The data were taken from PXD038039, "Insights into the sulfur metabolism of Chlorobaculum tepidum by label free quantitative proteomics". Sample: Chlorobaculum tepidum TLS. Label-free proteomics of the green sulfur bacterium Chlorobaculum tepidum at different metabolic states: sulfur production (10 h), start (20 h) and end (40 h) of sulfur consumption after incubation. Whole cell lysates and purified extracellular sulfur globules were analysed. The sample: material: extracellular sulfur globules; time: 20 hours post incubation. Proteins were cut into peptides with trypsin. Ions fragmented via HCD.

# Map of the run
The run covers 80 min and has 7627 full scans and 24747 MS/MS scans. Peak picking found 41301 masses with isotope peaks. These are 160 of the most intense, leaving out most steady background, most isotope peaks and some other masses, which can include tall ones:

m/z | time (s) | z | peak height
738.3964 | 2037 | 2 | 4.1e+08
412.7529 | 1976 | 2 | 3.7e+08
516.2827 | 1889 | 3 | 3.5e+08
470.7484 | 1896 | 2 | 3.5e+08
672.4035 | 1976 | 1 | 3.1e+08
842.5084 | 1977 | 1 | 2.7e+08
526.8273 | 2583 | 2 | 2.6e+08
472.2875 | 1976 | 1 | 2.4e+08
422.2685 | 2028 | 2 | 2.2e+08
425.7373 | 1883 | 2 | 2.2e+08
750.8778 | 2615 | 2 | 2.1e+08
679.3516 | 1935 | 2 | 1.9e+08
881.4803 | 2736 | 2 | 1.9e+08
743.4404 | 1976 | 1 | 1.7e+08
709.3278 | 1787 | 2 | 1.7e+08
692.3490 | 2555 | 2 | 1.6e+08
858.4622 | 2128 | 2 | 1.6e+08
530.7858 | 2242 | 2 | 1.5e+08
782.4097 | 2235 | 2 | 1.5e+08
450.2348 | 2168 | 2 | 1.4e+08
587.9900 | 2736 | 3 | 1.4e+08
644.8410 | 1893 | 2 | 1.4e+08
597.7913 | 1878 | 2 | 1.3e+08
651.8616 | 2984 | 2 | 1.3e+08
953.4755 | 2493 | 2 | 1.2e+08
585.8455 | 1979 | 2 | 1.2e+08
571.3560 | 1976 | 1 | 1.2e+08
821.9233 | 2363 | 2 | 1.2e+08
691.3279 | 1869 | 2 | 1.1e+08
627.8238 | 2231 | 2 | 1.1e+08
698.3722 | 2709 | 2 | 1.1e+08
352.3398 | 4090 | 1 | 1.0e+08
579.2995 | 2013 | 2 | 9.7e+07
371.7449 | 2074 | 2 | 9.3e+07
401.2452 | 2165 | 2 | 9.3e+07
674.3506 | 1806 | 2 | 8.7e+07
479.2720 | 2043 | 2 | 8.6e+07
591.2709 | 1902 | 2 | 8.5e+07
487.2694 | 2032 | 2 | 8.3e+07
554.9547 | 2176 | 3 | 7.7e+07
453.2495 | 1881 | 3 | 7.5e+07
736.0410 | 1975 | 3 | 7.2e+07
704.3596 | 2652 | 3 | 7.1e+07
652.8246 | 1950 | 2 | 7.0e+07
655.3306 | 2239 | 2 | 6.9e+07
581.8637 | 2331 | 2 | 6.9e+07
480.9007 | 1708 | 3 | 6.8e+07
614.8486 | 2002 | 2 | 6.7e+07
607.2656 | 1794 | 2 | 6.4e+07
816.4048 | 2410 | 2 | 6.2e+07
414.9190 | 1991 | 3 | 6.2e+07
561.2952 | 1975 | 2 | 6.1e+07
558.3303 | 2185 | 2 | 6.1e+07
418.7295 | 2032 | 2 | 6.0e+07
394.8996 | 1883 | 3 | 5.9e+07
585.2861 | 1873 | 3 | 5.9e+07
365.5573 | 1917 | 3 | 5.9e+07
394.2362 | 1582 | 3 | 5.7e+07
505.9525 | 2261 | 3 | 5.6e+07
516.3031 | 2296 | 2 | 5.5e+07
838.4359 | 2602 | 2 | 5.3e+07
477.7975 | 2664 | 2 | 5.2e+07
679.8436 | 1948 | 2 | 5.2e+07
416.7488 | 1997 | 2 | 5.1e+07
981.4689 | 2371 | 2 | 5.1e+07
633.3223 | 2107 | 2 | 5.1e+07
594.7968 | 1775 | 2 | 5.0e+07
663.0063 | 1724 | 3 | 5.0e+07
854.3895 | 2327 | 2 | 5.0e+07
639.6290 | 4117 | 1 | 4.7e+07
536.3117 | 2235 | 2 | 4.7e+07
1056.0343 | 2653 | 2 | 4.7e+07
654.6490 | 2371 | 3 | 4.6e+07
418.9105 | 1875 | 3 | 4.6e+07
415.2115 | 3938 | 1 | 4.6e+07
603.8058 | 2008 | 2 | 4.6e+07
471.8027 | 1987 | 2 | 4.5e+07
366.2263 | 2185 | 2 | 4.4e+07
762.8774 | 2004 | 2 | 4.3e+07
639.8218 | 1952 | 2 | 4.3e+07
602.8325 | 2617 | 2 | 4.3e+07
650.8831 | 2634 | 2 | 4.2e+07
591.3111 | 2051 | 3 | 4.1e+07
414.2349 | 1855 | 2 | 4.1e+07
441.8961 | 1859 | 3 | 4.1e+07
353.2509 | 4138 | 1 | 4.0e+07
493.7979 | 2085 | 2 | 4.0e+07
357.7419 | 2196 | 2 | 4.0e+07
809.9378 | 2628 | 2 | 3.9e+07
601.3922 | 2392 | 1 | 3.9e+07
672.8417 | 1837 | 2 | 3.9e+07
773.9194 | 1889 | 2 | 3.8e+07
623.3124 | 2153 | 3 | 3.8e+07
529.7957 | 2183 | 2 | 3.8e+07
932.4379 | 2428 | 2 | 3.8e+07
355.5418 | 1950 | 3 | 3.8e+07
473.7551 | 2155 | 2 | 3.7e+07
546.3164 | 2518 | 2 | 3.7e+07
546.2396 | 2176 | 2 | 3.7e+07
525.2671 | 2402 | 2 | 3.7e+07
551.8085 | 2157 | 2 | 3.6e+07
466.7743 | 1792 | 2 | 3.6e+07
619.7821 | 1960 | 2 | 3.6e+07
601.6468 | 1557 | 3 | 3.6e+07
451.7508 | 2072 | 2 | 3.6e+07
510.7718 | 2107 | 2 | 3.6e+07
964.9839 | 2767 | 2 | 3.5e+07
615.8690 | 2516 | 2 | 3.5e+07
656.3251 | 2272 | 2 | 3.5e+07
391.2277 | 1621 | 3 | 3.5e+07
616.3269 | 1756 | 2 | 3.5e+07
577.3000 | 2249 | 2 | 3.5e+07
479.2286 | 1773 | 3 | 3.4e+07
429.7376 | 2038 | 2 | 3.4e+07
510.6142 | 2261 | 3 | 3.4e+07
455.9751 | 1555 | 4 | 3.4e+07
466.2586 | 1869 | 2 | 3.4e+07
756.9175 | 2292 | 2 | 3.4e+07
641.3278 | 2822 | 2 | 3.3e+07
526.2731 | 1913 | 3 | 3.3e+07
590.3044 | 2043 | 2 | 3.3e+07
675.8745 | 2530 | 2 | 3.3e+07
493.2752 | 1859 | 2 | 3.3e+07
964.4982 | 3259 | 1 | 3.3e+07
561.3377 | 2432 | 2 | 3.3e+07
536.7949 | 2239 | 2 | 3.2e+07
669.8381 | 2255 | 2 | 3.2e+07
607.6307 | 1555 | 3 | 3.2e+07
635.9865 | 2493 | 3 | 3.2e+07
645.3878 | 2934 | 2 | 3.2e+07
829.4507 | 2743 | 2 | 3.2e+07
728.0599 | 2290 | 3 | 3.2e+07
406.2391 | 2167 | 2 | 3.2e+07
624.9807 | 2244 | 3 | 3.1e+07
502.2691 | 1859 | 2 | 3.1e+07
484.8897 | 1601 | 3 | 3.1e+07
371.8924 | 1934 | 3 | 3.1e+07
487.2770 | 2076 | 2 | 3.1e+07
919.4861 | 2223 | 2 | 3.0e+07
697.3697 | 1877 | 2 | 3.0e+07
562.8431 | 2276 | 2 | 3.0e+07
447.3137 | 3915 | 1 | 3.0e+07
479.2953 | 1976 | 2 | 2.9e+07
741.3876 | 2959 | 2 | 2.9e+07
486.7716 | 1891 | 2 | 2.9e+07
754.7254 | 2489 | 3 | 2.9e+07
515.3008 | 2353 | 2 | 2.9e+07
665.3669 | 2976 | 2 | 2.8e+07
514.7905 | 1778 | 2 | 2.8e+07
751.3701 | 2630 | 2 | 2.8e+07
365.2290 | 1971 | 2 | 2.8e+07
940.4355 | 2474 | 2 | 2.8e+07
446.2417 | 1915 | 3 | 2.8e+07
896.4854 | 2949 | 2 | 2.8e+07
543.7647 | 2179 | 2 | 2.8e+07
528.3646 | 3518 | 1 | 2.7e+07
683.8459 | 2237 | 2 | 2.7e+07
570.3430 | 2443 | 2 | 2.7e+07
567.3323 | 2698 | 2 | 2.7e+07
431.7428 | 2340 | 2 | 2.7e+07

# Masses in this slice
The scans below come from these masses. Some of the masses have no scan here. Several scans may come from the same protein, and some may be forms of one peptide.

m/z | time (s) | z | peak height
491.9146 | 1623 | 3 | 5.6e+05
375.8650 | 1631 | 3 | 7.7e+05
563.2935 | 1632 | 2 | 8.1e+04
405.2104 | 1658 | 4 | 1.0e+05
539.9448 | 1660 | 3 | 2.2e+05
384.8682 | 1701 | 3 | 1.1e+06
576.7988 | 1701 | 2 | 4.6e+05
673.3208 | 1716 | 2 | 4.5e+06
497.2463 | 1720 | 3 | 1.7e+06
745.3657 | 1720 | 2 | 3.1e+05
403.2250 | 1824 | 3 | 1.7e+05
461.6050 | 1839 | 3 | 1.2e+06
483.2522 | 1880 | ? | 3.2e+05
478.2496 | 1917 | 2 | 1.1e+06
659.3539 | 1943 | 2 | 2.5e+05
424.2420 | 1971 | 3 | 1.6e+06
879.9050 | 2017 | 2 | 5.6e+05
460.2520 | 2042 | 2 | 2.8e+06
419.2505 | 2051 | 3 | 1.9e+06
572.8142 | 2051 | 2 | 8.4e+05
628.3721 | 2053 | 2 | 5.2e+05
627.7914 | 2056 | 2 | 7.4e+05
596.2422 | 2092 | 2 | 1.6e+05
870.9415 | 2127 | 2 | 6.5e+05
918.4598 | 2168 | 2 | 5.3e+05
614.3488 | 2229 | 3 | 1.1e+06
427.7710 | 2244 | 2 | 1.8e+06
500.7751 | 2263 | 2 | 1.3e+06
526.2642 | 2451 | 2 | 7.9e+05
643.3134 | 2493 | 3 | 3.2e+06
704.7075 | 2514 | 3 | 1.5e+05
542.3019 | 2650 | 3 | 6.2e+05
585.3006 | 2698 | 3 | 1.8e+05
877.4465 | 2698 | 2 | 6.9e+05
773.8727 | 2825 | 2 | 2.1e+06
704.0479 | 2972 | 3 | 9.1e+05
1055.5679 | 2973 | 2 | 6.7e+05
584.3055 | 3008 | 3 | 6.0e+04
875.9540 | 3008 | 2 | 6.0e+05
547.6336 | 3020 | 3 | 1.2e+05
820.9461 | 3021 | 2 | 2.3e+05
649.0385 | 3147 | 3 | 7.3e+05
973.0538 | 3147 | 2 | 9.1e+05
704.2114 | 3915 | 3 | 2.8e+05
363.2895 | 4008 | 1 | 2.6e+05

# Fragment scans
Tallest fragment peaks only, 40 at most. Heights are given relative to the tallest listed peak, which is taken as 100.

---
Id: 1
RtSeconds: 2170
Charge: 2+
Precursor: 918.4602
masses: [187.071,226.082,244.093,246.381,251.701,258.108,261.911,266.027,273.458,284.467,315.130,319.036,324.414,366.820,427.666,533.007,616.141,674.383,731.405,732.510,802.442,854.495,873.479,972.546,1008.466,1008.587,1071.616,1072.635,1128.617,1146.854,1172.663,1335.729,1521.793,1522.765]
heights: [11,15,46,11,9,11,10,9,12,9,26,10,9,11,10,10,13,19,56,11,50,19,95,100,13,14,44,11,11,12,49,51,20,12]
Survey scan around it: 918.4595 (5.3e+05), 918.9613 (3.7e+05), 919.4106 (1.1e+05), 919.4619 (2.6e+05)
Fragment matches:
| m/z | ion |
|---|---|
| 674.38 | y6 |
| 731.41 | y7 +G |
| 802.44 | y8 +A |
| 873.48 | y9 +A |
| 972.55 | y10 +V |
| 1071.62 | y11 +V |
| 1172.66 | y12 +T |
| 1335.73 | y13 +Y |
| 1521.79 | y15 +GE |
| 244.09 | b2 +NE |
| 315.13 | b3 +A |
| 226.08 | b2-18 |
| 187.07 | GE internal |
| 258.11 | EAG internal |
Rank 1: NEAGEYTVVAAGPTTSIR
ID confidence: secure

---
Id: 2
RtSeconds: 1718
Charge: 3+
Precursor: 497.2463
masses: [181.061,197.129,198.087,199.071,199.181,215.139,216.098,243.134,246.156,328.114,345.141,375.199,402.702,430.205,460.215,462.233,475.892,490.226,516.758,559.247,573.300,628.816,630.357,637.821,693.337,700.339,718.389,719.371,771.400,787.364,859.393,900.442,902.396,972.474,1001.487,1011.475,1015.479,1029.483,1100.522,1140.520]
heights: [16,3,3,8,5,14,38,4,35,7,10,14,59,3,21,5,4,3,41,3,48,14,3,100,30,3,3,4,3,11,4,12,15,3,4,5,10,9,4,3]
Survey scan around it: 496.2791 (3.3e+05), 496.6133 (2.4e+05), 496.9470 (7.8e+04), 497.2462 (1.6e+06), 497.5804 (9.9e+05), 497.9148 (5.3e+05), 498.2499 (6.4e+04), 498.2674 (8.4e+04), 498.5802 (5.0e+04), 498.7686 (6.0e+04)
Fragment matches:
| m/z | ion |
|---|---|
| 246.16 | y2 +AR |
| 375.20 | y3 +E |
| 490.23 | y4 +D |
| 402.70 | y7^2 +SAR |
| 460.22 | y8^2 +D |
| 516.76 | y9^2 +I |
| 573.30 | y10^2 +I |
| 637.82 | y11^2 +E |
| 216.10 | b2 +SQ |
| 345.14 | b3 +E |
| 700.34 | y6-17 |
| 787.36 | y7-17 |
| 902.40 | y8-17 |
| 1015.48 | y9-17 |
| 628.82 | y11-18^2 |
| 693.34 | y12-17^2 |
| 198.09 | b2-18 |
| 199.07 | b2-17 |
| 328.11 | b3-17 |
| 215.14 | EI-28 internal |
| 243.13 | EI internal |
| 430.21 | DSAR internal |
Rank 1: SQEIIDSARDEAR
ID confidence: secure

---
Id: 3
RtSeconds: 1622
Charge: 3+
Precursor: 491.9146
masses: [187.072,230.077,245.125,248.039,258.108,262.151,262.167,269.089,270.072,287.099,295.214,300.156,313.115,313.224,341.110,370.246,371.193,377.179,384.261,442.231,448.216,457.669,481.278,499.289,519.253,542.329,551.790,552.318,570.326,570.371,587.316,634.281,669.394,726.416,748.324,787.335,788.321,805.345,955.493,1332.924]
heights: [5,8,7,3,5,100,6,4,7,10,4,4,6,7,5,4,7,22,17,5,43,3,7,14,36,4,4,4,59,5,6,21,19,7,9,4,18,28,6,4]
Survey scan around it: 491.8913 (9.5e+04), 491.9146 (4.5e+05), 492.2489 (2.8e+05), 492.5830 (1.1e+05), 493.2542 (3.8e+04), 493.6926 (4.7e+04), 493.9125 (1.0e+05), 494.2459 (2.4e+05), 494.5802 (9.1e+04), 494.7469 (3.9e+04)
Fragment matches:
| m/z | ion |
|---|---|
| 262.15 | y2 +SR |
| 377.18 | y3 +D |
| 448.22 | y4 +A |
| 519.25 | y5 +A |
| 634.28 | y6 +D |
| 748.32 | y7 +N |
| 805.35 | y8 +G |
| 313.22 | b3 +KAI |
| 384.26 | b4 +A |
| 499.29 | b5 +D |
| 570.33 | b6 +A |
| 669.39 | b7 +V |
| 726.42 | b8 +G |
| 955.49 | b10 +ND |
| 245.13 | y2-17 |
| 787.34 | y8-18 |
| 788.32 | y8-17 |
| 295.21 | b3-18 |
| 481.28 | b5-18 |
| 552.32 | b6-18 |
| 542.33 | a6 |
| 187.07 | AD internal |
| 230.08 | ND internal |
| 258.11 | ADA internal |
| 287.10 | GND internal |
| 300.16 | IAD internal |
| 371.19 | AIAD internal |
Rank 1: KAIADAVGNDAADSR
ID confidence: secure

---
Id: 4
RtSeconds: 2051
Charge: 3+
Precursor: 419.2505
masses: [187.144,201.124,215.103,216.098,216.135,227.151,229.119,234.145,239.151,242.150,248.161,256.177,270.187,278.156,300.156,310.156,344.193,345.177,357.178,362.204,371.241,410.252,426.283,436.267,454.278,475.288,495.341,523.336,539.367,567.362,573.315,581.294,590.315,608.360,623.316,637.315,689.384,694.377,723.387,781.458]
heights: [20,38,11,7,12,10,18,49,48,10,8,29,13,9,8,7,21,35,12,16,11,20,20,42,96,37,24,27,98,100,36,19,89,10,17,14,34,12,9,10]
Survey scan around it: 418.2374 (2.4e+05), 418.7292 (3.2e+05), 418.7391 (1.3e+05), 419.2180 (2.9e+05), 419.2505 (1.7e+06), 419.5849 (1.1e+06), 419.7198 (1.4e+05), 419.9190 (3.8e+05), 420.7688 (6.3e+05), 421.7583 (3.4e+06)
Fragment matches:
| m/z | ion |
|---|---|
| 234.15 | y2 +SK |
| 362.20 | y3 +Q |
| 475.29 | y4 +L |
| 590.32 | y5 +D |
| 689.38 | y6 +V |
| 256.18 | b2 +VR |
| 454.28 | b4 +PT |
| 567.36 | b5 +I |
| 781.46 | b7 +VD |
| 216.14 | y2-18 |
| 344.19 | y3-18 |
| 345.18 | y3-17 |
| 239.15 | b2-17 |
| 436.27 | b4-18 |
| 426.28 | a4 |
| 539.37 | a5 |
| 201.12 | DL-28 internal |
| 215.10 | VD internal |
| 216.10 | QS internal |
| 229.12 | DL internal |
| 242.15 | LQ internal |
| 357.18 | DLQ internal |
Rank 1: VRPTIVDLQSK
ID confidence: secure

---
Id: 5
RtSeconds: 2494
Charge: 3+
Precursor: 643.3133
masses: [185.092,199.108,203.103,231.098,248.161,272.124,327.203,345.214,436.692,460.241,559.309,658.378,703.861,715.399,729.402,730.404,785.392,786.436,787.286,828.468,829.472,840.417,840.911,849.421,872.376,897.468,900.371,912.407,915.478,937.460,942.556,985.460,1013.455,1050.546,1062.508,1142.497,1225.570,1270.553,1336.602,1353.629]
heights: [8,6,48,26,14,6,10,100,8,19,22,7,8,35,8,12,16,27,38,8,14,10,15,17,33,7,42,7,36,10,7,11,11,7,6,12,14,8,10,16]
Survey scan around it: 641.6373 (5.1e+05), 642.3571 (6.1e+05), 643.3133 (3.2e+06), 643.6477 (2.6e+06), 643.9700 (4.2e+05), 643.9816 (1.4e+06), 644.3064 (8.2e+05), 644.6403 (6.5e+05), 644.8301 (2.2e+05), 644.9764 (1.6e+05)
Fragment matches: no ion series assigned
Rank 1: unidentified

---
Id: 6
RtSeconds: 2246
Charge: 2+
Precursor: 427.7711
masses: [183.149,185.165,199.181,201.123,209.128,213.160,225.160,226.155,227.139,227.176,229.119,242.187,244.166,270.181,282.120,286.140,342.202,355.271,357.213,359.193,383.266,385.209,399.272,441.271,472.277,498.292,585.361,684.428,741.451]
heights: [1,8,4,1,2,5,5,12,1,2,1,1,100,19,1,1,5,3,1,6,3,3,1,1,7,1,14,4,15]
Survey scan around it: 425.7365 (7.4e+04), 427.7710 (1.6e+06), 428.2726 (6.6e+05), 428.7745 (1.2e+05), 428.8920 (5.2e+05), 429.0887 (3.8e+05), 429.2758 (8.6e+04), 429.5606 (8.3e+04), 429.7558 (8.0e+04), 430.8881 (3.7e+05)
Fragment matches:
| m/z | ion |
|---|---|
| 244.17 | y2 +PK |
| 359.19 | y3 +D |
| 472.28 | y4 +I |
| 585.36 | y5 +I |
| 684.43 | y6 +V |
| 741.45 | y7 +G |
| 270.18 | b3 +LGV |
| 383.27 | b4 +I |
| 226.16 | y2-18 |
| 227.14 | y2-17 |
| 242.19 | a3 |
| 355.27 | a4 |
| 185.17 | VI-28 internal |
| 199.18 | II-28 internal |
| 201.12 | ID-28 internal |
| 213.16 | VI internal |
| 227.18 | II internal |
| 229.12 | ID internal |
| 342.20 | IID internal |
| 441.27 | VIID internal |
Rank 1: LGVIIDPK
ID confidence: secure

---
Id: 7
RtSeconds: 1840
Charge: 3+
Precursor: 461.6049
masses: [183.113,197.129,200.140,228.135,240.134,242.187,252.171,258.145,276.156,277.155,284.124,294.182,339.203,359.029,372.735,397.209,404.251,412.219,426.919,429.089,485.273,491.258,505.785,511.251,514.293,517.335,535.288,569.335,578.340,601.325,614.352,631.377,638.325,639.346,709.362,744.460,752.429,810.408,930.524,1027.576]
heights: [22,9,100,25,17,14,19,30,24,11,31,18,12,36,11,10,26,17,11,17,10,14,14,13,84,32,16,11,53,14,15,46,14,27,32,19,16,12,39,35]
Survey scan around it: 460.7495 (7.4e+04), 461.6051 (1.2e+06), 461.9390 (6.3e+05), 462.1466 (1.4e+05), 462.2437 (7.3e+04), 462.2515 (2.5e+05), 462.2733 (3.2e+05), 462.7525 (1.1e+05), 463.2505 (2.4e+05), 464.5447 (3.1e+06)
Fragment matches:
| m/z | ion |
|---|---|
| 276.16 | y2 +EK |
| 404.25 | y3 +K |
| 517.34 | y4 +L |
| 631.38 | y5 +N |
| 744.46 | y6 +L |
| 372.74 | y6^2 |
| 930.52 | y8 +GE |
| 1027.58 | y9 +P |
| 514.29 | y9^2 |
| 578.34 | y10^2 +K |
| 228.14 | b2 +NI |
| 639.35 | b6 |
| 752.43 | b7 +L |
| 258.15 | y2-18 |
| 614.35 | y5-17 |
| 505.79 | y9-17^2 |
| 569.34 | y10-18^2 |
| 339.20 | b3-17 |
| 200.14 | a2 |
| 242.19 | IK internal |
| 284.12 | PGE internal |
| 397.21 | PGEL internal |
| 412.22 | KPGE internal |
| 485.27 | NLKE internal |
| 511.25 | PGELN internal |
Rank 1: NIKPGELNLKEK
ID confidence: secure

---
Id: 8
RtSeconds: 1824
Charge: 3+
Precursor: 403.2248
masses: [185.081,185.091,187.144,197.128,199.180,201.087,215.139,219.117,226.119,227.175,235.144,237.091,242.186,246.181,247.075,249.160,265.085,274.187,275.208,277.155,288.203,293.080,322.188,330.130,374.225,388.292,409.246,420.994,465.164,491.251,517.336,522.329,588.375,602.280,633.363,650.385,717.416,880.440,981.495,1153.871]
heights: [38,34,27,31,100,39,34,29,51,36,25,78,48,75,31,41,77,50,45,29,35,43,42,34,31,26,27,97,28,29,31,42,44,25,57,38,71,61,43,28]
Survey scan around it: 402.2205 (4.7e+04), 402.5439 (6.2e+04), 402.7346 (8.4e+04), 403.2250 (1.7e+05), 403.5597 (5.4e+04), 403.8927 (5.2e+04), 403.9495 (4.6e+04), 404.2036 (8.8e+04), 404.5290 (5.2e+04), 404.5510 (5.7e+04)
Fragment matches: no ion series assigned
Rank 1: no peptide assigned

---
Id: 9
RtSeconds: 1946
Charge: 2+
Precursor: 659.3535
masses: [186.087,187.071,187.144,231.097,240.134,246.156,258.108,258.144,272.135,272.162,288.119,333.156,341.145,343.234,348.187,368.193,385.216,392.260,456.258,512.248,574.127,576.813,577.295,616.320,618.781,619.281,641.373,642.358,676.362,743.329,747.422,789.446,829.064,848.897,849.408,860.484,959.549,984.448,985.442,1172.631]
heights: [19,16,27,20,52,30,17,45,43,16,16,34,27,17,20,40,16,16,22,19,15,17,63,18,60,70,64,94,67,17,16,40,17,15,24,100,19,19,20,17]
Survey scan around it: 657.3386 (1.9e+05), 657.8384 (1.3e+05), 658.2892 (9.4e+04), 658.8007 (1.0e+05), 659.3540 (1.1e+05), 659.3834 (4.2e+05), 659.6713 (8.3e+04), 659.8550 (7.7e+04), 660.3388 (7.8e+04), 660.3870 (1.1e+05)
Fragment matches:
| m/z | ion |
|---|---|
| 348.19 | y4 |
| 577.30 | y7 +GAT |
| 676.36 | y8 +V |
| 789.45 | y9 +I |
| 860.48 | y10 +A |
| 959.55 | y11 +V |
| 258.11 | b3 +AGE |
| 341.15 | b4-18 |
| 272.16 | TVA internal |
| 288.12 | GET internal |
Rank 1: AGETVAIVGATGSGK
ID confidence: secure

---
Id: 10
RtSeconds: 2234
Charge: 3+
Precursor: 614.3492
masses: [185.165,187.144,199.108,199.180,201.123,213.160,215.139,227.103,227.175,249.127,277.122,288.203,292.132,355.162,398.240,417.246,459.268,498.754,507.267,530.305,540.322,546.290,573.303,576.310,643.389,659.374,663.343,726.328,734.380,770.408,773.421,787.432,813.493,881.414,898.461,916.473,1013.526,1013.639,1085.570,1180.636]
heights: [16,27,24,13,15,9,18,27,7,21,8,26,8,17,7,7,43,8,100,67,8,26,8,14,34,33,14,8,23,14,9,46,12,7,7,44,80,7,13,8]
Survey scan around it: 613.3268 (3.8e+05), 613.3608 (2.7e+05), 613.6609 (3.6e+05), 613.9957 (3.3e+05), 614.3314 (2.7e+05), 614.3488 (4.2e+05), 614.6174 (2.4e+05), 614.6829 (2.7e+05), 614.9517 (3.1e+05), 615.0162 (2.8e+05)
Fragment matches:
| m/z | ion |
|---|---|
| 459.27 | y5 |
| 530.31 | y6 +A |
| 643.39 | y7 +I |
| 813.49 | y9 +GL |
| 213.16 | b2 +VL |
| 773.42 | b7 |
| 1085.57 | b11 |
| 1180.64 | b12-18 |
| 185.17 | a2 |
| 398.24 | KPAT internal |
Rank 1: VLM[+31.9898]KPATPGTGLIAGGAVR
ID confidence: outside chance

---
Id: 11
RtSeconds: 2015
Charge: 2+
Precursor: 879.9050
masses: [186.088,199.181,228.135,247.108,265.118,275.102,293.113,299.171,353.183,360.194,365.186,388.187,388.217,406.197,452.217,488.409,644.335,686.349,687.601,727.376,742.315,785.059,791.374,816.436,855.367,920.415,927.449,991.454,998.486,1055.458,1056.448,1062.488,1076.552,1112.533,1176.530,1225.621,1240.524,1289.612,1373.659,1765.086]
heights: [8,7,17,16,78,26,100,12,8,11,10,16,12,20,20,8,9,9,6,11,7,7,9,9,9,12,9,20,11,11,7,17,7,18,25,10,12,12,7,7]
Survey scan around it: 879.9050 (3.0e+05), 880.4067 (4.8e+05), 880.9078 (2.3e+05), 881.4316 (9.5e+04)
Fragment matches:
| m/z | ion |
|---|---|
| 365.19 | y3 +M[+15.9949]AK |
| 452.22 | y4 +S |
| 855.37 | y7 +M[+15.9949]QQ |
| 1055.46 | y9 +AE |
| 1240.52 | y11 +NA |
| 293.11 | b2 +EY |
| 406.20 | b3 +I |
| 388.22 | y4-64 |
| 644.34 | y6-64 |
| 791.37 | y7-64 |
| 920.42 | y8-64 |
| 991.45 | y9-64 |
| 1062.49 | y10-64 |
| 1176.53 | y11-64 |
| 1289.61 | y12-64 |
| 275.10 | b2-18 |
| 388.19 | b3-18 |
| 686.35 | b6-18 |
| 265.12 | a2 |
| 186.09 | NA internal |
| 228.14 | LN internal |
| 299.17 | LNA internal |
Rank 1: EYILNAAEM[+15.9949]QQSM[+15.9949]AK
ID confidence: secure

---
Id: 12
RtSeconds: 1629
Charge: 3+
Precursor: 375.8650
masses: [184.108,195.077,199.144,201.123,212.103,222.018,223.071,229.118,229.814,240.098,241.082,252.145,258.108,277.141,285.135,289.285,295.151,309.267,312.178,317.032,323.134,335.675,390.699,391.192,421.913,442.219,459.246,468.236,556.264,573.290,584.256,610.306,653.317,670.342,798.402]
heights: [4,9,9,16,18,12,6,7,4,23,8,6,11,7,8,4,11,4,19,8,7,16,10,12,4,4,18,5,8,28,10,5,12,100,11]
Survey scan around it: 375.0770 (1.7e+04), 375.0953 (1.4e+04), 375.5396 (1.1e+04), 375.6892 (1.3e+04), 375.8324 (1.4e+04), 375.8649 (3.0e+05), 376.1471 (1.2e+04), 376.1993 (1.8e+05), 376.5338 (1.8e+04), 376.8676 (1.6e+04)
Fragment matches:
| m/z | ion |
|---|---|
| 312.18 | y2 +HR |
| 459.25 | y3 +F |
| 573.29 | y4 +N |
| 670.34 | y5 +P |
| 335.68 | y5^2 |
| 798.40 | y6 +Q |
| 199.14 | b2 +VV |
| 295.15 | y2-17 |
| 442.22 | y3-17 |
| 556.26 | y4-17 |
| 653.32 | y5-17 |
| 391.19 | y6-17^2 |
| 184.11 | PN-28 internal |
| 201.12 | VE-28 internal |
| 212.10 | PN internal |
| 229.12 | VE internal |
| 240.10 | EQ-18 internal |
| 258.11 | EQ internal |
| 285.14 | FH internal |
Rank 1: VVEQPNFHR
ID confidence: secure

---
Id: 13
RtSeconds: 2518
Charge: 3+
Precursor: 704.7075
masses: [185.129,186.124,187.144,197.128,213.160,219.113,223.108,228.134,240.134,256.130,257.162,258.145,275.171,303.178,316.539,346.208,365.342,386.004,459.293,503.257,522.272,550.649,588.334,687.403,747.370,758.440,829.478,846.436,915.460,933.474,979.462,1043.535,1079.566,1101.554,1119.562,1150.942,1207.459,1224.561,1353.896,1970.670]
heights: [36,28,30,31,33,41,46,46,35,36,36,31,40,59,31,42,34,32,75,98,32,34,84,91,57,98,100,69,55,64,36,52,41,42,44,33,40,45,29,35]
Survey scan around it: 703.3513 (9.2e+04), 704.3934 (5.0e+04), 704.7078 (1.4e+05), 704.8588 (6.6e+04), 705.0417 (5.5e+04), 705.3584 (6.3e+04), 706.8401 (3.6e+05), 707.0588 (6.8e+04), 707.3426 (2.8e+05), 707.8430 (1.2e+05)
Fragment matches:
| m/z | ion |
|---|---|
| 275.17 | y2 +QK |
| 346.21 | y3 +A |
| 459.29 | y4 +L |
| 588.33 | y5 +E |
| 687.40 | y6 +V |
| 758.44 | y7 +A |
| 829.48 | y8 +A |
| 1079.57 | y10 +SY |
| 747.37 | b7 |
| 846.44 | b8 +V |
| 933.47 | b9 +S |
| 1119.56 | b11 +VS |
| 257.16 | y2-18 |
| 258.15 | y2-17 |
| 915.46 | b9-18 |
| 1101.55 | b11-18 |
| 185.13 | LA internal |
| 228.13 | GAV internal |
Rank 1: TKLM[+15.9949]EGAVSVSYAAVELAQK via the M+1 peak
ID confidence: secure

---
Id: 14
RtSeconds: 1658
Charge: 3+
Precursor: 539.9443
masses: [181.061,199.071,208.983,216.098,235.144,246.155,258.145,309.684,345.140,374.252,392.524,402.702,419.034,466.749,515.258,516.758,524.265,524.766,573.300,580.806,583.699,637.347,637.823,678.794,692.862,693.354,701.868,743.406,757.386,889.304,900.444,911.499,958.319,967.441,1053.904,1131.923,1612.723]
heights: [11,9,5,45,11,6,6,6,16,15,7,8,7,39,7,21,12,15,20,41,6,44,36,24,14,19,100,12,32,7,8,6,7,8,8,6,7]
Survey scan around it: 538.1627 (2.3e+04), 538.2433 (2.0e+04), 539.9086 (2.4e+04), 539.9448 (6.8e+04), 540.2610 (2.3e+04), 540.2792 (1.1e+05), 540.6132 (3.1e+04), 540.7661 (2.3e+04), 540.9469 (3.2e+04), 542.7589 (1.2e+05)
Relative to scan 2, this peptide measures about 128.09 Da heavier. The peaks in common include scan 2's b2 and b3. Moved by the same mass, divided by the ion's charge: scan 2's y2 to 374.25 (y3 here), y7^2 to 466.75 (y8^2 here), y8^2 to 524.27 (y9^2 here), y9^2 to 580.81 (y10^2 here), y10^2 to 637.35 (y11^2 here).
Fragment matches:
| m/z | ion |
|---|---|
| 374.25 | y3 +ARK |
| 466.75 | y8^2 |
| 524.27 | y9^2 +D |
| 580.81 | y10^2 +I |
| 637.35 | y11^2 +I |
| 701.87 | y12^2 +E |
| 216.10 | b2 +SQ |
| 345.14 | b3 +E |
| 515.26 | y9-18^2 |
| 692.86 | y12-18^2 |
| 693.35 | y12-17^2 |
| 199.07 | b2-17 |
| 524.77 | y9^2 13C |
Rank 1: SQEIIDSARDEARK
ID confidence: probable

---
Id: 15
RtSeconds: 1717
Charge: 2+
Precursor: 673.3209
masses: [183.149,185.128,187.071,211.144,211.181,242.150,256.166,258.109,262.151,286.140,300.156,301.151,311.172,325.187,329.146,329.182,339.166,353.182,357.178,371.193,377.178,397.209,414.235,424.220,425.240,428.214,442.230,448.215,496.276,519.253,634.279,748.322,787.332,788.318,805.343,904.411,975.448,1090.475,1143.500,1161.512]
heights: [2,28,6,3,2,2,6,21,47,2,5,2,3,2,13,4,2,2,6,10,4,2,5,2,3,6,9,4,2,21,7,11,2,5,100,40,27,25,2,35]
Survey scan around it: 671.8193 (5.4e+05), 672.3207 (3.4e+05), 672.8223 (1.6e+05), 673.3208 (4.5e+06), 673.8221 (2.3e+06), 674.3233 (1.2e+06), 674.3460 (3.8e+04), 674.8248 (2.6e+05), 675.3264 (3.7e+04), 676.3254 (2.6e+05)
Against scan 3, the neutral mass is about 128.09 Da lighter. The peaks in common include scan 3's y2, y3, y4, y5, y6, y7 and y8. Shifted by that mass: that scan's b3 to 185.13 (b2 here), b4 to 256.17 (b3 here), b5 to 371.19 (b4 here), b6 to 442.23 (b5 here).
Fragment matches:
| m/z | ion |
|---|---|
| 262.15 | y2 +SR |
| 377.18 | y3 +D |
| 448.22 | y4 +A |
| 519.25 | y5 +A |
| 634.28 | y6 +D |
| 748.32 | y7 +N |
| 805.34 | y8 +G |
| 904.41 | y9 +V |
| 975.45 | y10 +A |
| 1090.48 | y11 +D |
| 1161.51 | y12 +A |
| 185.13 | b2 +AI |
| 256.17 | b3 +A |
| 371.19 | b4 +D |
| 442.23 | b5 +A |
| 787.33 | y8-18 |
| 788.32 | y8-17 |
| 1143.50 | y12-18 |
| 353.18 | b4-18 |
| 424.22 | b5-18 |
| 414.24 | a5 |
| 187.07 | AD internal |
| 258.11 | ADA internal |
| 286.14 | DAV internal |
| 300.16 | IAD internal |
| 357.18 | ADAV internal |
Rank 1: AIADAVGNDAADSR
ID confidence: secure

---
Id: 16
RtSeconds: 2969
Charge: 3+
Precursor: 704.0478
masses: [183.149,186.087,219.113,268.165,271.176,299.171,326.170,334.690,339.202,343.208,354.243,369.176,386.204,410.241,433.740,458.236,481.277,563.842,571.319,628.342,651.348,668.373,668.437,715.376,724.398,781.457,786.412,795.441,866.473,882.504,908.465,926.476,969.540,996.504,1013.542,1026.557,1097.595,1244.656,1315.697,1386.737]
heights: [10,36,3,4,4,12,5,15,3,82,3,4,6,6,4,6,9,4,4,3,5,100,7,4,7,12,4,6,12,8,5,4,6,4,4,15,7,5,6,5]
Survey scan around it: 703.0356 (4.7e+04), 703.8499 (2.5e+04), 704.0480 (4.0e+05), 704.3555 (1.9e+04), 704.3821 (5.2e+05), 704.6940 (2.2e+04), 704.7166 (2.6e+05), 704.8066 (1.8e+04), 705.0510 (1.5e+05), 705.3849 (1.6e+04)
Fragment matches:
| m/z | ion |
|---|---|
| 343.21 | y3 +PAR |
| 458.24 | y4 +D |
| 571.32 | y5 +L |
| 668.37 | y6 +P |
| 334.69 | y6^2 |
| 781.46 | y7 +L |
| 882.50 | y8 +T |
| 969.54 | y9 +S |
| 1026.56 | y10 +G |
| 1097.60 | y11 +A |
| 1244.66 | y12 +F |
| 1315.70 | y13 +A |
| 1386.74 | y14 +A |
| 186.09 | b2 +AN |
| 299.17 | b3 +I |
| 386.20 | b4 +S |
| 724.40 | b8 |
| 795.44 | b9 +A |
| 866.47 | b10 +A |
| 1013.54 | b11 +F |
| 651.35 | y6-17 |
| 369.18 | b4-17 |
| 271.18 | a3 |
| 219.11 | AF internal |
| 268.17 | PLG internal |
| 326.17 | PLD internal |
| 339.20 | PLGA internal |
| 410.24 | PLGAA internal |
| 481.28 | PLGAAA internal |
Rank 1: ANISPLGAAAFAGSTLPLDPAR
ID confidence: secure

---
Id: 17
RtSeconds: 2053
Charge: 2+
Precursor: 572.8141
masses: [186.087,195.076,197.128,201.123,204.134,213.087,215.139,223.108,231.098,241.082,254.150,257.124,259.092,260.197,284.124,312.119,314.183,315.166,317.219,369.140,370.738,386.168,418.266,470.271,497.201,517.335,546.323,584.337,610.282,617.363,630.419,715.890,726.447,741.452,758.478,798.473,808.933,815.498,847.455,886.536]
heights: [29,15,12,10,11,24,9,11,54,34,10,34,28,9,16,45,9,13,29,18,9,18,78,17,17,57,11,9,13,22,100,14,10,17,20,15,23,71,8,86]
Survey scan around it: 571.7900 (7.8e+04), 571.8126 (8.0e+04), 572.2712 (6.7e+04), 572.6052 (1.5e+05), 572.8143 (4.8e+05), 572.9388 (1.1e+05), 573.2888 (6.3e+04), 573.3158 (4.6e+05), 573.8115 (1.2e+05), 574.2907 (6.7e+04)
Fragment matches:
| m/z | ion |
|---|---|
| 260.20 | y2 +LK |
| 317.22 | y3 +G |
| 418.27 | y4 +T |
| 517.34 | y5 +V |
| 630.42 | y6 +I |
| 758.48 | y7 +Q |
| 815.50 | y8 +G |
| 886.54 | y9 +A |
| 259.09 | b2 +EE |
| 741.45 | y7-17 |
| 370.74 | y7-18^2 |
| 798.47 | y8-17 |
| 241.08 | b2-18 |
| 312.12 | b3-18 |
| 369.14 | b4-18 |
| 497.20 | b5-18 |
| 610.28 | b6-18 |
| 231.10 | a2 |
| 186.09 | GQ internal |
| 201.12 | VT internal |
| 257.12 | AGQ internal |
| 386.17 | EAGQ internal |
Rank 1: EEAGQIVTGLK
ID confidence: secure

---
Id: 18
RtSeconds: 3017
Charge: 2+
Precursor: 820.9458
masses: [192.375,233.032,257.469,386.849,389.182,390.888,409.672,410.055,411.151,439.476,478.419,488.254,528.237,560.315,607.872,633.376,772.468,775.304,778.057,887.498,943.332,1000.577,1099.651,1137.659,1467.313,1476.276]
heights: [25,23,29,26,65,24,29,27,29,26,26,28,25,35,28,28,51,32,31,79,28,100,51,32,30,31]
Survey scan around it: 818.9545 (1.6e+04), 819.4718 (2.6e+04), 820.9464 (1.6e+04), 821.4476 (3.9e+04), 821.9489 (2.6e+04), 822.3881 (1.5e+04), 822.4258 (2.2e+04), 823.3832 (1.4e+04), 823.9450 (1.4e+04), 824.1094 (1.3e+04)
Fragment matches:
| m/z | ion |
|---|---|
| 560.32 | y5 |
| 772.47 | y7 +LV |
| 887.50 | y8 +D |
| 1000.58 | y9 +L |
| 1099.65 | y10 +V |
Rank 1: LPDSEVLDLVSLANR
ID confidence: probable

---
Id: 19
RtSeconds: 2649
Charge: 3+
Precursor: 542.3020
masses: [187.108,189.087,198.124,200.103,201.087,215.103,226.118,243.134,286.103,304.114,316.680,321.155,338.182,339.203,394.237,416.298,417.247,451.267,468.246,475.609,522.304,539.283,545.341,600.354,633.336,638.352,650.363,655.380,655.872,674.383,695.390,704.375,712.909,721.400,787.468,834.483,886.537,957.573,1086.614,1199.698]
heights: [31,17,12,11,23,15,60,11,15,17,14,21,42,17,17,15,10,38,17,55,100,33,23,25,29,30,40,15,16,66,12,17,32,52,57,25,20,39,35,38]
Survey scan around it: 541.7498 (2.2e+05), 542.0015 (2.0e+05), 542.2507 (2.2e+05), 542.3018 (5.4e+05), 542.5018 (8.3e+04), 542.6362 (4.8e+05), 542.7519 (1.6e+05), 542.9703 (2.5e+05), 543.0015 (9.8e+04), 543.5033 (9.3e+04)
Fragment matches:
| m/z | ion |
|---|---|
| 416.30 | y3 +IKR |
| 545.34 | y4 +E |
| 674.38 | y5 +E |
| 787.47 | y6 +I |
| 394.24 | y6^2 |
| 886.54 | y7 +V |
| 957.57 | y8 +A |
| 1086.61 | y9 +E |
| 1199.70 | y10 +L |
| 600.35 | y10^2 |
| 712.91 | y12^2 +PQ |
| 475.61 | y12^3 |
| 201.09 | b2 +AE |
| 539.28 | b5 +PQL |
| 655.38 | y11-18^2 |
| 655.87 | y11-17^2 |
| 339.20 | PQL internal |
| 468.25 | EPQL internal |
| 638.35 | PQLEAV internal |
Rank 1: AEPQLEAVIEEIKR
ID confidence: secure

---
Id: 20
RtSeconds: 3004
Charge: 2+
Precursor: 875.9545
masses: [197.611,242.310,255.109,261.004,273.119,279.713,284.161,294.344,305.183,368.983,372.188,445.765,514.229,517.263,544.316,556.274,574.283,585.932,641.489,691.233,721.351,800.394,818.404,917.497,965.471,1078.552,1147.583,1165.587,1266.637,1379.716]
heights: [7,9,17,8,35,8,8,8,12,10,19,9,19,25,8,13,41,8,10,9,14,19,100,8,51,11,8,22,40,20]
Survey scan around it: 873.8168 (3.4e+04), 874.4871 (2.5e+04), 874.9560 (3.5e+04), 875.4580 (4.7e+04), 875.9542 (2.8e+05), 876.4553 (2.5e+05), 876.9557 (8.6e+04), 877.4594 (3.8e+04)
Fragment matches:
| m/z | ion |
|---|---|
| 305.18 | y3 +GTK |
| 517.26 | y5 +PD |
| 574.28 | y6 +G |
| 721.35 | y7 +F |
| 818.40 | y8 +P |
| 965.47 | y9 +F |
| 1078.55 | y10 +L |
| 1165.59 | y11 +S |
| 1266.64 | y12 +T |
| 1379.72 | y13 +L |
| 273.12 | b3 +GSQ |
| 372.19 | b4 +V |
| 556.27 | y6-18 |
| 800.39 | y8-18 |
| 1147.58 | y11-18 |
| 255.11 | b3-18 |
| 514.23 | PFGPD internal |
Rank 1: GSQVLTSLFPFGPDGTK
ID confidence: secure

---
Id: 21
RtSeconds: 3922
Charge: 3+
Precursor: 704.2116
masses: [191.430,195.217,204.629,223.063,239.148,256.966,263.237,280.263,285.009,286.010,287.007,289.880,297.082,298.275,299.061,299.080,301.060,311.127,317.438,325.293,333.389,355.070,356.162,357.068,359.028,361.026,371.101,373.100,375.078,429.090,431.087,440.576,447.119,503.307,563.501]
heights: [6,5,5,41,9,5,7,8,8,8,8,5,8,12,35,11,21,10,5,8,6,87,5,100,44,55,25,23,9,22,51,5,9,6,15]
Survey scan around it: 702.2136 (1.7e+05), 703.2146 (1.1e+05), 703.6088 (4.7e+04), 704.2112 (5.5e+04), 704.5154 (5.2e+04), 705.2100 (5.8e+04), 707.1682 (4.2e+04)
Fragment matches: no ion series assigned
Rank 1: unidentified

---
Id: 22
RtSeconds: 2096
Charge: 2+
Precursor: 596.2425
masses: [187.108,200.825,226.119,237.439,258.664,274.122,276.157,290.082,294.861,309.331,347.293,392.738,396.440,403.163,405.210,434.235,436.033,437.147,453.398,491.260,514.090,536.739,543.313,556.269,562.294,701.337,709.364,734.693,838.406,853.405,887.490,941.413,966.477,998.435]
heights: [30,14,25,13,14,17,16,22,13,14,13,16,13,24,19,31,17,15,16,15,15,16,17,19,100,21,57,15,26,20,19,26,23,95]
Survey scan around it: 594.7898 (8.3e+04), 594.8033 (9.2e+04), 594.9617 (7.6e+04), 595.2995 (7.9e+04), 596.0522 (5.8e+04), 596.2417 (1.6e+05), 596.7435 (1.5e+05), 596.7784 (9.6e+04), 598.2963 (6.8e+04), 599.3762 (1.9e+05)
Fragment matches: no ion series assigned
Rank 1: unidentified

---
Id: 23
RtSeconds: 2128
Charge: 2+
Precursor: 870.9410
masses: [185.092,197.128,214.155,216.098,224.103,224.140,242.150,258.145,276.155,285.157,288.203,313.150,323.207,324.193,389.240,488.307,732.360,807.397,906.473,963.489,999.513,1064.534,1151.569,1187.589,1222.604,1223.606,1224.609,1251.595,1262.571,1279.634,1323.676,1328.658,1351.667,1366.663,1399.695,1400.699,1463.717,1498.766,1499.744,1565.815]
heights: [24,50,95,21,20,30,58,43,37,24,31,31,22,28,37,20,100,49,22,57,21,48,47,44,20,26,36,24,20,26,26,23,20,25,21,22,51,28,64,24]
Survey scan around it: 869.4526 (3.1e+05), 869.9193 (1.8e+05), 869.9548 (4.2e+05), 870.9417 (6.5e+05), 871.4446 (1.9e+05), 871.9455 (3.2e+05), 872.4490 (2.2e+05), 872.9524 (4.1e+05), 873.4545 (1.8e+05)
Fragment matches: no ion series assigned
Rank 1: no peptide assigned

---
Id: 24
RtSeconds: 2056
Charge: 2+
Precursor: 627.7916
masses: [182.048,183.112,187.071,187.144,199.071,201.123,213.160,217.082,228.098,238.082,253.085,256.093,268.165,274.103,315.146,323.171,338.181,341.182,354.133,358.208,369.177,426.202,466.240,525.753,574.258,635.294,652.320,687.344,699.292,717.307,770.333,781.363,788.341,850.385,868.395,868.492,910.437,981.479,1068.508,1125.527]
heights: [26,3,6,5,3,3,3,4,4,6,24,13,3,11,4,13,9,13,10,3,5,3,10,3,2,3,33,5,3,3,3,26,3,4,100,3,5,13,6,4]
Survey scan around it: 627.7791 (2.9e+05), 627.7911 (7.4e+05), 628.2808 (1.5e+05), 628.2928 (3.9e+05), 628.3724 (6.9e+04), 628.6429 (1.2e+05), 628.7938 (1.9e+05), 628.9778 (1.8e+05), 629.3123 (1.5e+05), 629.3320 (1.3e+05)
Fragment matches:
| m/z | ion |
|---|---|
| 338.18 | y2 +YR |
| 466.24 | y3 +Q |
| 652.32 | y4 +W |
| 781.36 | y5 +E |
| 868.40 | y6 +S |
| 981.48 | y7 +I |
| 1068.51 | y8 +S |
| 1125.53 | y9 +G |
| 187.07 | b2 +EG |
| 274.10 | b3 +S |
| 635.29 | y4-17 |
| 850.39 | y6-18 |
| 525.75 | y8-18^2 |
| 256.09 | b3-18 |
| 369.18 | b4-18 |
| 183.11 | SI-18 internal |
| 199.07 | SE-18 internal |
| 201.12 | SI internal |
| 217.08 | SE internal |
| 315.15 | WQ internal |
Rank 1: EGSISEWQYR
ID confidence: secure

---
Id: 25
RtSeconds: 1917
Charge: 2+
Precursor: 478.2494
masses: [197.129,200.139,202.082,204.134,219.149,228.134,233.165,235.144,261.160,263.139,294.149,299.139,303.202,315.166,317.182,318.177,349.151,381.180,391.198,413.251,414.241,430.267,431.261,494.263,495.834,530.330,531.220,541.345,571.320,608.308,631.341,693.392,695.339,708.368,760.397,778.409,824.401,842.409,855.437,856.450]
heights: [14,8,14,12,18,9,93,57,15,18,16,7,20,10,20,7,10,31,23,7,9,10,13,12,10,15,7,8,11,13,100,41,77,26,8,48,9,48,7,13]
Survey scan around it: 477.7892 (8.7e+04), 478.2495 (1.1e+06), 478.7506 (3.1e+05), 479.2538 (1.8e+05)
Fragment matches:
| m/z | ion |
|---|---|
| 294.15 | y2 +M[+15.9949]K |
| 381.18 | y3 +S |
| 494.26 | y4 +L |
| 608.31 | y5 +N |
| 695.34 | y6 +S |
| 842.41 | y7 +F |
| 261.16 | b2 +IF |
| 317.18 | y3-64 |
| 430.27 | y4-64 |
| 631.34 | y6-64 |
| 778.41 | y7-64 |
| 824.40 | y7-18 |
| 233.17 | a2 |
| 315.17 | SNL internal |
| 349.15 | FSN internal |
Rank 1: IFSNLSM[+15.9949]K
ID confidence: secure
Probably co-isolated: VYYVQVGK, charge 2, m/z 478.27; its peaks: y2 204.13, b2 263.14, y3 303.20, y4 431.26, y5 530.33, y6 693.39

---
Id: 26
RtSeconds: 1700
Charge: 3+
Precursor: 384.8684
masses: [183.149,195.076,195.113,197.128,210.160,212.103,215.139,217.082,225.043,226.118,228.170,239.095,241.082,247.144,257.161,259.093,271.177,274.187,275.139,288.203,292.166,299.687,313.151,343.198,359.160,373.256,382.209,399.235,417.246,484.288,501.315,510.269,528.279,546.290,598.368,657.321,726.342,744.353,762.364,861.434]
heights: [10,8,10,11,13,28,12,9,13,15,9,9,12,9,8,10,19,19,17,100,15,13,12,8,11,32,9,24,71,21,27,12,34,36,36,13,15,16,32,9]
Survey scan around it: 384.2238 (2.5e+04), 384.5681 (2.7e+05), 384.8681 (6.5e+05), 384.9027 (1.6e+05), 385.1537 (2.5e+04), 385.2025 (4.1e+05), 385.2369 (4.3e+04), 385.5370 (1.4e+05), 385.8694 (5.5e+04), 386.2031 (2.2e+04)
Fragment matches:
| m/z | ion |
|---|---|
| 288.20 | y2 +LR |
| 417.25 | y3 +E |
| 546.29 | y4 +E |
| 762.36 | y6 +SE |
| 861.43 | y7 +V |
| 292.17 | b2 +YK |
| 271.18 | y2-17 |
| 399.24 | y3-18 |
| 528.28 | y4-18 |
| 657.32 | y5-18 |
| 744.35 | y6-18 |
| 275.14 | b2-17 |
| 217.08 | SE internal |
| 228.17 | KV internal |
| 241.08 | EE-18 internal |
| 259.09 | EE internal |
Rank 1: YKVSEEELR
ID confidence: secure

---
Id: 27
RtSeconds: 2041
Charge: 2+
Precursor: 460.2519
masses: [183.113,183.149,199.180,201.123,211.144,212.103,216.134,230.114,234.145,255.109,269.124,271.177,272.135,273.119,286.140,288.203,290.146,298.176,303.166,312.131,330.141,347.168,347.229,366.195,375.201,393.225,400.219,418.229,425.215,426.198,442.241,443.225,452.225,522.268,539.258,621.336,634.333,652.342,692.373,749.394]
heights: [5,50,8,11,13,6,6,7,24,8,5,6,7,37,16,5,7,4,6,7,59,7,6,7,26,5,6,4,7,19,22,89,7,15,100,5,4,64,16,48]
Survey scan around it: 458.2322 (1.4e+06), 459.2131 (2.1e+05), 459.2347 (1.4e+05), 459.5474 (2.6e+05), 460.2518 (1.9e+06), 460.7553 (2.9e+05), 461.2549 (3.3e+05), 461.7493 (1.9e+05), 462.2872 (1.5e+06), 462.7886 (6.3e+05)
Fragment matches:
| m/z | ion |
|---|---|
| 452.23 | y3 +YNR |
| 539.26 | y4 +S |
| 652.34 | y5 +L |
| 749.39 | y6 +P |
| 375.20 | y6^2 |
| 272.14 | y2-17 |
| 634.33 | y5-18 |
| 366.20 | y6-18^2 |
| 298.18 | PLS internal |
Rank 1: GLPLSYNR
ID confidence: favoured
Probably co-isolated: EVAVEAFR, charge 2, m/z 460.75; its peaks: y3 393.23, y4 522.27, y5 621.34, y6 692.37

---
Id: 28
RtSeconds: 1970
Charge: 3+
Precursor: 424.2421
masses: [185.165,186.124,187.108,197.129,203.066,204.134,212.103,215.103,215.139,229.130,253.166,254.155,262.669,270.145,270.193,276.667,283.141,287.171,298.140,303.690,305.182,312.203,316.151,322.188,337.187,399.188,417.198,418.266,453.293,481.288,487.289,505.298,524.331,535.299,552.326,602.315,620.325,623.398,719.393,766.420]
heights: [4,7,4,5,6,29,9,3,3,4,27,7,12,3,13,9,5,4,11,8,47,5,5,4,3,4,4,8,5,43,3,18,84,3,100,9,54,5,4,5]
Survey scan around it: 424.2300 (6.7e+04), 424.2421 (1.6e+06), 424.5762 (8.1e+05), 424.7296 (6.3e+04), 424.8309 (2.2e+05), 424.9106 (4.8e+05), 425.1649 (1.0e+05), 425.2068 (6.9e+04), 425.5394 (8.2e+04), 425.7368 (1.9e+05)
Fragment matches:
| m/z | ion |
|---|---|
| 204.13 | y2 +GK |
| 305.18 | y3 +T |
| 418.27 | y4 +L |
| 505.30 | y5 +S |
| 620.33 | y6 +D |
| 719.39 | y7 +V |
| 270.19 | b2 +LR |
| 481.29 | b4 +PN |
| 552.33 | b5 +A |
| 276.67 | b5^2 |
| 766.42 | b7 +VD |
| 186.12 | y2-18 |
| 187.11 | y2-17 |
| 287.17 | y3-18 |
| 487.29 | y5-18 |
| 602.32 | y6-18 |
| 253.17 | b2-17 |
| 535.30 | b5-17 |
| 453.29 | a4 |
| 524.33 | a5 |
| 197.13 | LT-18 internal |
| 203.07 | DS internal |
| 212.10 | PN internal |
| 215.10 | VD internal |
| 215.14 | LT internal |
| 283.14 | PNA internal |
| 298.14 | DSL-18 internal |
| 316.15 | DSL internal |
| 417.20 | DSLT internal |
Rank 1: LRPNAVDSLTGK
ID confidence: secure

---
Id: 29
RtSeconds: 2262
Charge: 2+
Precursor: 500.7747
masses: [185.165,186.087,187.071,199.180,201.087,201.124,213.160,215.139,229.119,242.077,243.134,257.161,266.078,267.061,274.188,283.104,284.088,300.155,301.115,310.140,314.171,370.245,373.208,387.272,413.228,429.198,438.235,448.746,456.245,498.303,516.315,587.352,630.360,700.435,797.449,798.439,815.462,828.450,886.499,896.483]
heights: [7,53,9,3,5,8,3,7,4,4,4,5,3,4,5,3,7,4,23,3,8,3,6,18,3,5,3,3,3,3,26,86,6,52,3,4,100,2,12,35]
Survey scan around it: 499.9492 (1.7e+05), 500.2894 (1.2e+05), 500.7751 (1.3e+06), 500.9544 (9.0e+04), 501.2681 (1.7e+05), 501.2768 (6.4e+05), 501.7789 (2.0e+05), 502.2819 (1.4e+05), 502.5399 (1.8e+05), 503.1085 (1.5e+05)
Fragment matches:
| m/z | ion |
|---|---|
| 274.19 | y2 +VR |
| 387.27 | y3 +L |
| 516.32 | y4 +E |
| 587.35 | y5 +A |
| 700.44 | y6 +I |
| 815.46 | y7 +D |
| 886.50 | y8 +A |
| 186.09 | b2 +NA |
| 301.12 | b3 +D |
| 257.16 | y2-17 |
| 370.25 | y3-17 |
| 498.30 | y4-18 |
| 797.45 | y7-18 |
| 798.44 | y7-17 |
| 283.10 | b3-18 |
| 284.09 | b3-17 |
| 185.17 | LV-28 internal |
| 187.07 | AD internal |
| 201.09 | AE internal |
| 201.12 | DI-28 internal |
| 213.16 | LV internal |
| 215.14 | EL-28 internal |
| 229.12 | DI internal |
| 243.13 | EL internal |
| 300.16 | ADI internal |
| 314.17 | IAE internal |
| 429.20 | DIAE internal |
Rank 1: NADIAELVR
ID confidence: secure

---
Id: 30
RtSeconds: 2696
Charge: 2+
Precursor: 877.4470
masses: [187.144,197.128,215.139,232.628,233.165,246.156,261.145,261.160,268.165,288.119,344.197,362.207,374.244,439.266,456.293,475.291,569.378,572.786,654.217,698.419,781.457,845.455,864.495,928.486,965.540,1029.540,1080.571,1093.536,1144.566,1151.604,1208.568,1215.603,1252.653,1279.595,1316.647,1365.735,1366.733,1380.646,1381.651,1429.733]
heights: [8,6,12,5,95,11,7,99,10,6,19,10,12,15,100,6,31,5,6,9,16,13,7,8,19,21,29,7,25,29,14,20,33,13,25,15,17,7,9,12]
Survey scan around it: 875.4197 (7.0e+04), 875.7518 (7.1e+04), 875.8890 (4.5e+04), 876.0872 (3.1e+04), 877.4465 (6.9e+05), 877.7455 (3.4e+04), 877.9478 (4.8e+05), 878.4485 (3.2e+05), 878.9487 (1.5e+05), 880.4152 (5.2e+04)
Fragment matches:
| m/z | ion |
|---|---|
| 246.16 | y2 +AR |
| 456.29 | y4 +PL |
| 569.38 | y5 +L |
| 698.42 | y6 +E |
| 845.46 | y7 +M[+15.9949] |
| 1093.54 | y9 +TM[+15.9949] |
| 1208.57 | y10 +D |
| 1279.60 | y11 +A |
| 1380.65 | y12 +T |
| 261.16 | b2 +IF |
| 374.24 | b3 +L |
| 475.29 | b4 +T |
| 439.27 | y4-17 |
| 781.46 | y7-64 |
| 928.49 | y8-64 |
| 1029.54 | y9-64 |
| 1144.57 | y10-64 |
| 1215.60 | y11-64 |
| 1316.65 | y12-64 |
| 1429.73 | y13-64 |
| 233.17 | a2 |
| 187.14 | LT-28 internal |
| 197.13 | LT-18 internal |
| 215.14 | LT internal |
| 288.12 | TAD internal |
| 344.20 | FLT-18 internal |
| 362.21 | FLT internal |
| 1381.65 | y12 13C |
Rank 1: IFLTADTM[+15.9949]M[+15.9949]ELPLAR
ID confidence: secure

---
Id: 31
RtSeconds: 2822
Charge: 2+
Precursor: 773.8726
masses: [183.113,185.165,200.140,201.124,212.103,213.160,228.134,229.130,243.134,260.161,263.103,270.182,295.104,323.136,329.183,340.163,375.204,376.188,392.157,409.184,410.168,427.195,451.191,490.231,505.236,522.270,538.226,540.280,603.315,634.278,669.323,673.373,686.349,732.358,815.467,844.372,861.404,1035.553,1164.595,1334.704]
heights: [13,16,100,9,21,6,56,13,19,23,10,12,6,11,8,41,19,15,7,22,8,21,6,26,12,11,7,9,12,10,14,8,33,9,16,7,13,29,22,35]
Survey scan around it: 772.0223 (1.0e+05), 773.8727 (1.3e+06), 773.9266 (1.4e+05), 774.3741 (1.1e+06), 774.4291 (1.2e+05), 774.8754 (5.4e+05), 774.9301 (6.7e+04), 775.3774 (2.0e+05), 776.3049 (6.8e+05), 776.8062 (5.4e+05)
Fragment matches:
| m/z | ion |
|---|---|
| 260.16 | y2 +LQ |
| 686.35 | y6 |
| 228.13 | b2 +NI |
| 375.20 | b3 +F |
| 490.23 | b4 +D |
| 603.32 | b5 +L |
| 732.36 | b6 +E |
| 861.40 | b7 +E |
| 243.13 | y2-17 |
| 329.18 | y3-18 |
| 669.32 | y6-17 |
| 844.37 | b7-17 |
| 200.14 | a2 |
| 183.11 | SL-18 internal |
| 201.12 | SL internal |
| 212.10 | PN internal |
| 263.10 | FD internal |
| 340.16 | PNQ internal |
| 376.19 | IFD internal |
| 427.20 | PNQS internal |
| 540.28 | PNQSL internal |
Rank 1: NIFDLEEPNQSLQ
ID confidence: secure

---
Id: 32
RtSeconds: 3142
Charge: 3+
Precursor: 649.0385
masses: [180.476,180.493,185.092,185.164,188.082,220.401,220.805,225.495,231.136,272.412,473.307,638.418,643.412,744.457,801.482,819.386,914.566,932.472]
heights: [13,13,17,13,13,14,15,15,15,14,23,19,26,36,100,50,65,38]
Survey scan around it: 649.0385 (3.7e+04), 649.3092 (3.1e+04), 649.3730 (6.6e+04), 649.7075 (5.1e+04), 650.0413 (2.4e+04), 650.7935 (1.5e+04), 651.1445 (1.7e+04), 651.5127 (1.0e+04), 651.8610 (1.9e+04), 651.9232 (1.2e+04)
Fragment matches:
| m/z | ion |
|---|---|
| 473.31 | y5 |
| 643.41 | y7 +GL |
| 744.46 | y8 +T |
| 801.48 | y9 +G |
| 914.57 | y10 +L |
| 819.39 | b8 |
| 932.47 | b9 +I |
| 185.09 | b2-18 |
Rank 1: TTAEYPVGIVLGTGLGGLVK
ID confidence: probable

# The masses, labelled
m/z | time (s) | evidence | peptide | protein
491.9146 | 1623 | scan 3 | KAIADAVGNDAADSR | fumA
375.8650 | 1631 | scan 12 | VVEQPNFHR | bchN
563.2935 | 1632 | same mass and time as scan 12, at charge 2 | VVEQPNFHR | bchN
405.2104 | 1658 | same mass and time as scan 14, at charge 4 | SQEIIDSARDEARK | Gas vesicle protein (Q8KB82)
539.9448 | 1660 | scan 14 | SQEIIDSARDEARK | Gas vesicle protein (Q8KB82)
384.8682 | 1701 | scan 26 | YKVSEEELR | hemA
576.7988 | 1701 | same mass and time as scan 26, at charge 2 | YKVSEEELR | hemA
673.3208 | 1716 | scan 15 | AIADAVGNDAADSR | fumA
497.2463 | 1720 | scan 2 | SQEIIDSARDEAR | Gas vesicle protein (Q8KB82)
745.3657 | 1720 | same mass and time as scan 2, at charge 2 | SQEIIDSARDEAR | Gas vesicle protein (Q8KB82)
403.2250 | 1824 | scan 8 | not assigned | -
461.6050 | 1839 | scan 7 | NIKPGELNLKEK | rpsE
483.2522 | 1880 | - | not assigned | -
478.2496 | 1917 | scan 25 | IFSNLSM[+15.9949]K | hemA
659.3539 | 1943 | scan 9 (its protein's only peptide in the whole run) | AGETVAIVGATGSGK | ABC transporter, ATP-binding protein (Q8KFR3) (rests on one peptide)
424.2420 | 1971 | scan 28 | LRPNAVDSLTGK | fumA
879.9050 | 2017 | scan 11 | EYILNAAEM[+15.9949]QQSM[+15.9949]AK | hemA
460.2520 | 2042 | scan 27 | GLPLSYNR (uncertain) | argH, if the peptide is right
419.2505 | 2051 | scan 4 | VRPTIVDLQSK | hemA
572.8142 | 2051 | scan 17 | EEAGQIVTGLK | argH
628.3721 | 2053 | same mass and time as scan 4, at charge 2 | VRPTIVDLQSK | hemA
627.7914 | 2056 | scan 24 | EGSISEWQYR | fumA
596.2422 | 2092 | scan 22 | not assigned | -
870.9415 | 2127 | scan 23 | not assigned | -
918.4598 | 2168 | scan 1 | NEAGEYTVVAAGPTTSIR | fumA
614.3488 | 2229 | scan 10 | VLM[+31.9898]KPATPGTGLIAGGAVR (only a guess) | rpsE, if the peptide is right
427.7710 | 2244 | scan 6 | LGVIIDPK | fumA
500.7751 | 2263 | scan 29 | NADIAELVR | argH
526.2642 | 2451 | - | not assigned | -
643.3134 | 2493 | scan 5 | not assigned | -
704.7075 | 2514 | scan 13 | TKLM[+15.9949]EGAVSVSYAAVELAQK via the M+1 peak | hemA
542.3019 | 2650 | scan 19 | AEPQLEAVIEEIKR | bchN
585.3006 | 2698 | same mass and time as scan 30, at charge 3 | IFLTADTM[+15.9949]M[+15.9949]ELPLAR | bchN
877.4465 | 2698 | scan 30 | IFLTADTM[+15.9949]M[+15.9949]ELPLAR | bchN
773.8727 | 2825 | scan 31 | NIFDLEEPNQSLQ | hemA
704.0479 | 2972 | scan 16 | ANISPLGAAAFAGSTLPLDPAR | argH
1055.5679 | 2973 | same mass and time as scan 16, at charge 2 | ANISPLGAAAFAGSTLPLDPAR | argH
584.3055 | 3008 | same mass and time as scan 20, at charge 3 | GSQVLTSLFPFGPDGTK | bchN
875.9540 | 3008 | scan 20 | GSQVLTSLFPFGPDGTK | bchN
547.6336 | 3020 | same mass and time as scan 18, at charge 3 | LPDSEVLDLVSLANR | bioB
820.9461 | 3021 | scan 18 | LPDSEVLDLVSLANR | bioB
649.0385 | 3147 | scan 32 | TTAEYPVGIVLGTGLGGLVK | deoD
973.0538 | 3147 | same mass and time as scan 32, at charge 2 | TTAEYPVGIVLGTGLGGLVK | deoD
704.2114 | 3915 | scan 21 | not assigned | -
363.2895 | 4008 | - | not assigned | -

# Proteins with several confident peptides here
- Scans 1, 3, 6, 15, 24 and 28: 6 peptides of Fumarate hydratase class I (fumA, Q8KE57). These scans cover residues 18-32, 93-104, 273-290 and 374-391 of its 503 residues.
- Scans 2 and 14: 2 peptides of Gas vesicle protein (CT1907, Q8KB82). These scans cover residues 73-86 of its 108 residues.
- Scans 4, 11, 13, 25, 26 and 31: 6 peptides of Glutamyl-tRNA reductase (hemA, Q93ST4). These scans cover residues 156-183, 255-269, 342-352, 366-374 and 414-426 of its 426 residues.
- Scans 12, 19, 20 and 30: 4 peptides of Light-independent protochlorophyllide reductase subunit N (bchN, Q9F716). These scans cover residues 76-89, 227-243, 282-296 and 330-338 of its 419 residues.
- Scans 16, 17 and 29: 3 peptides of Argininosuccinate lyase (argH, Q8KDJ5). These scans cover residues 61-71, 197-218 and 292-300 of its 463 residues. Scan 27 may belong here too.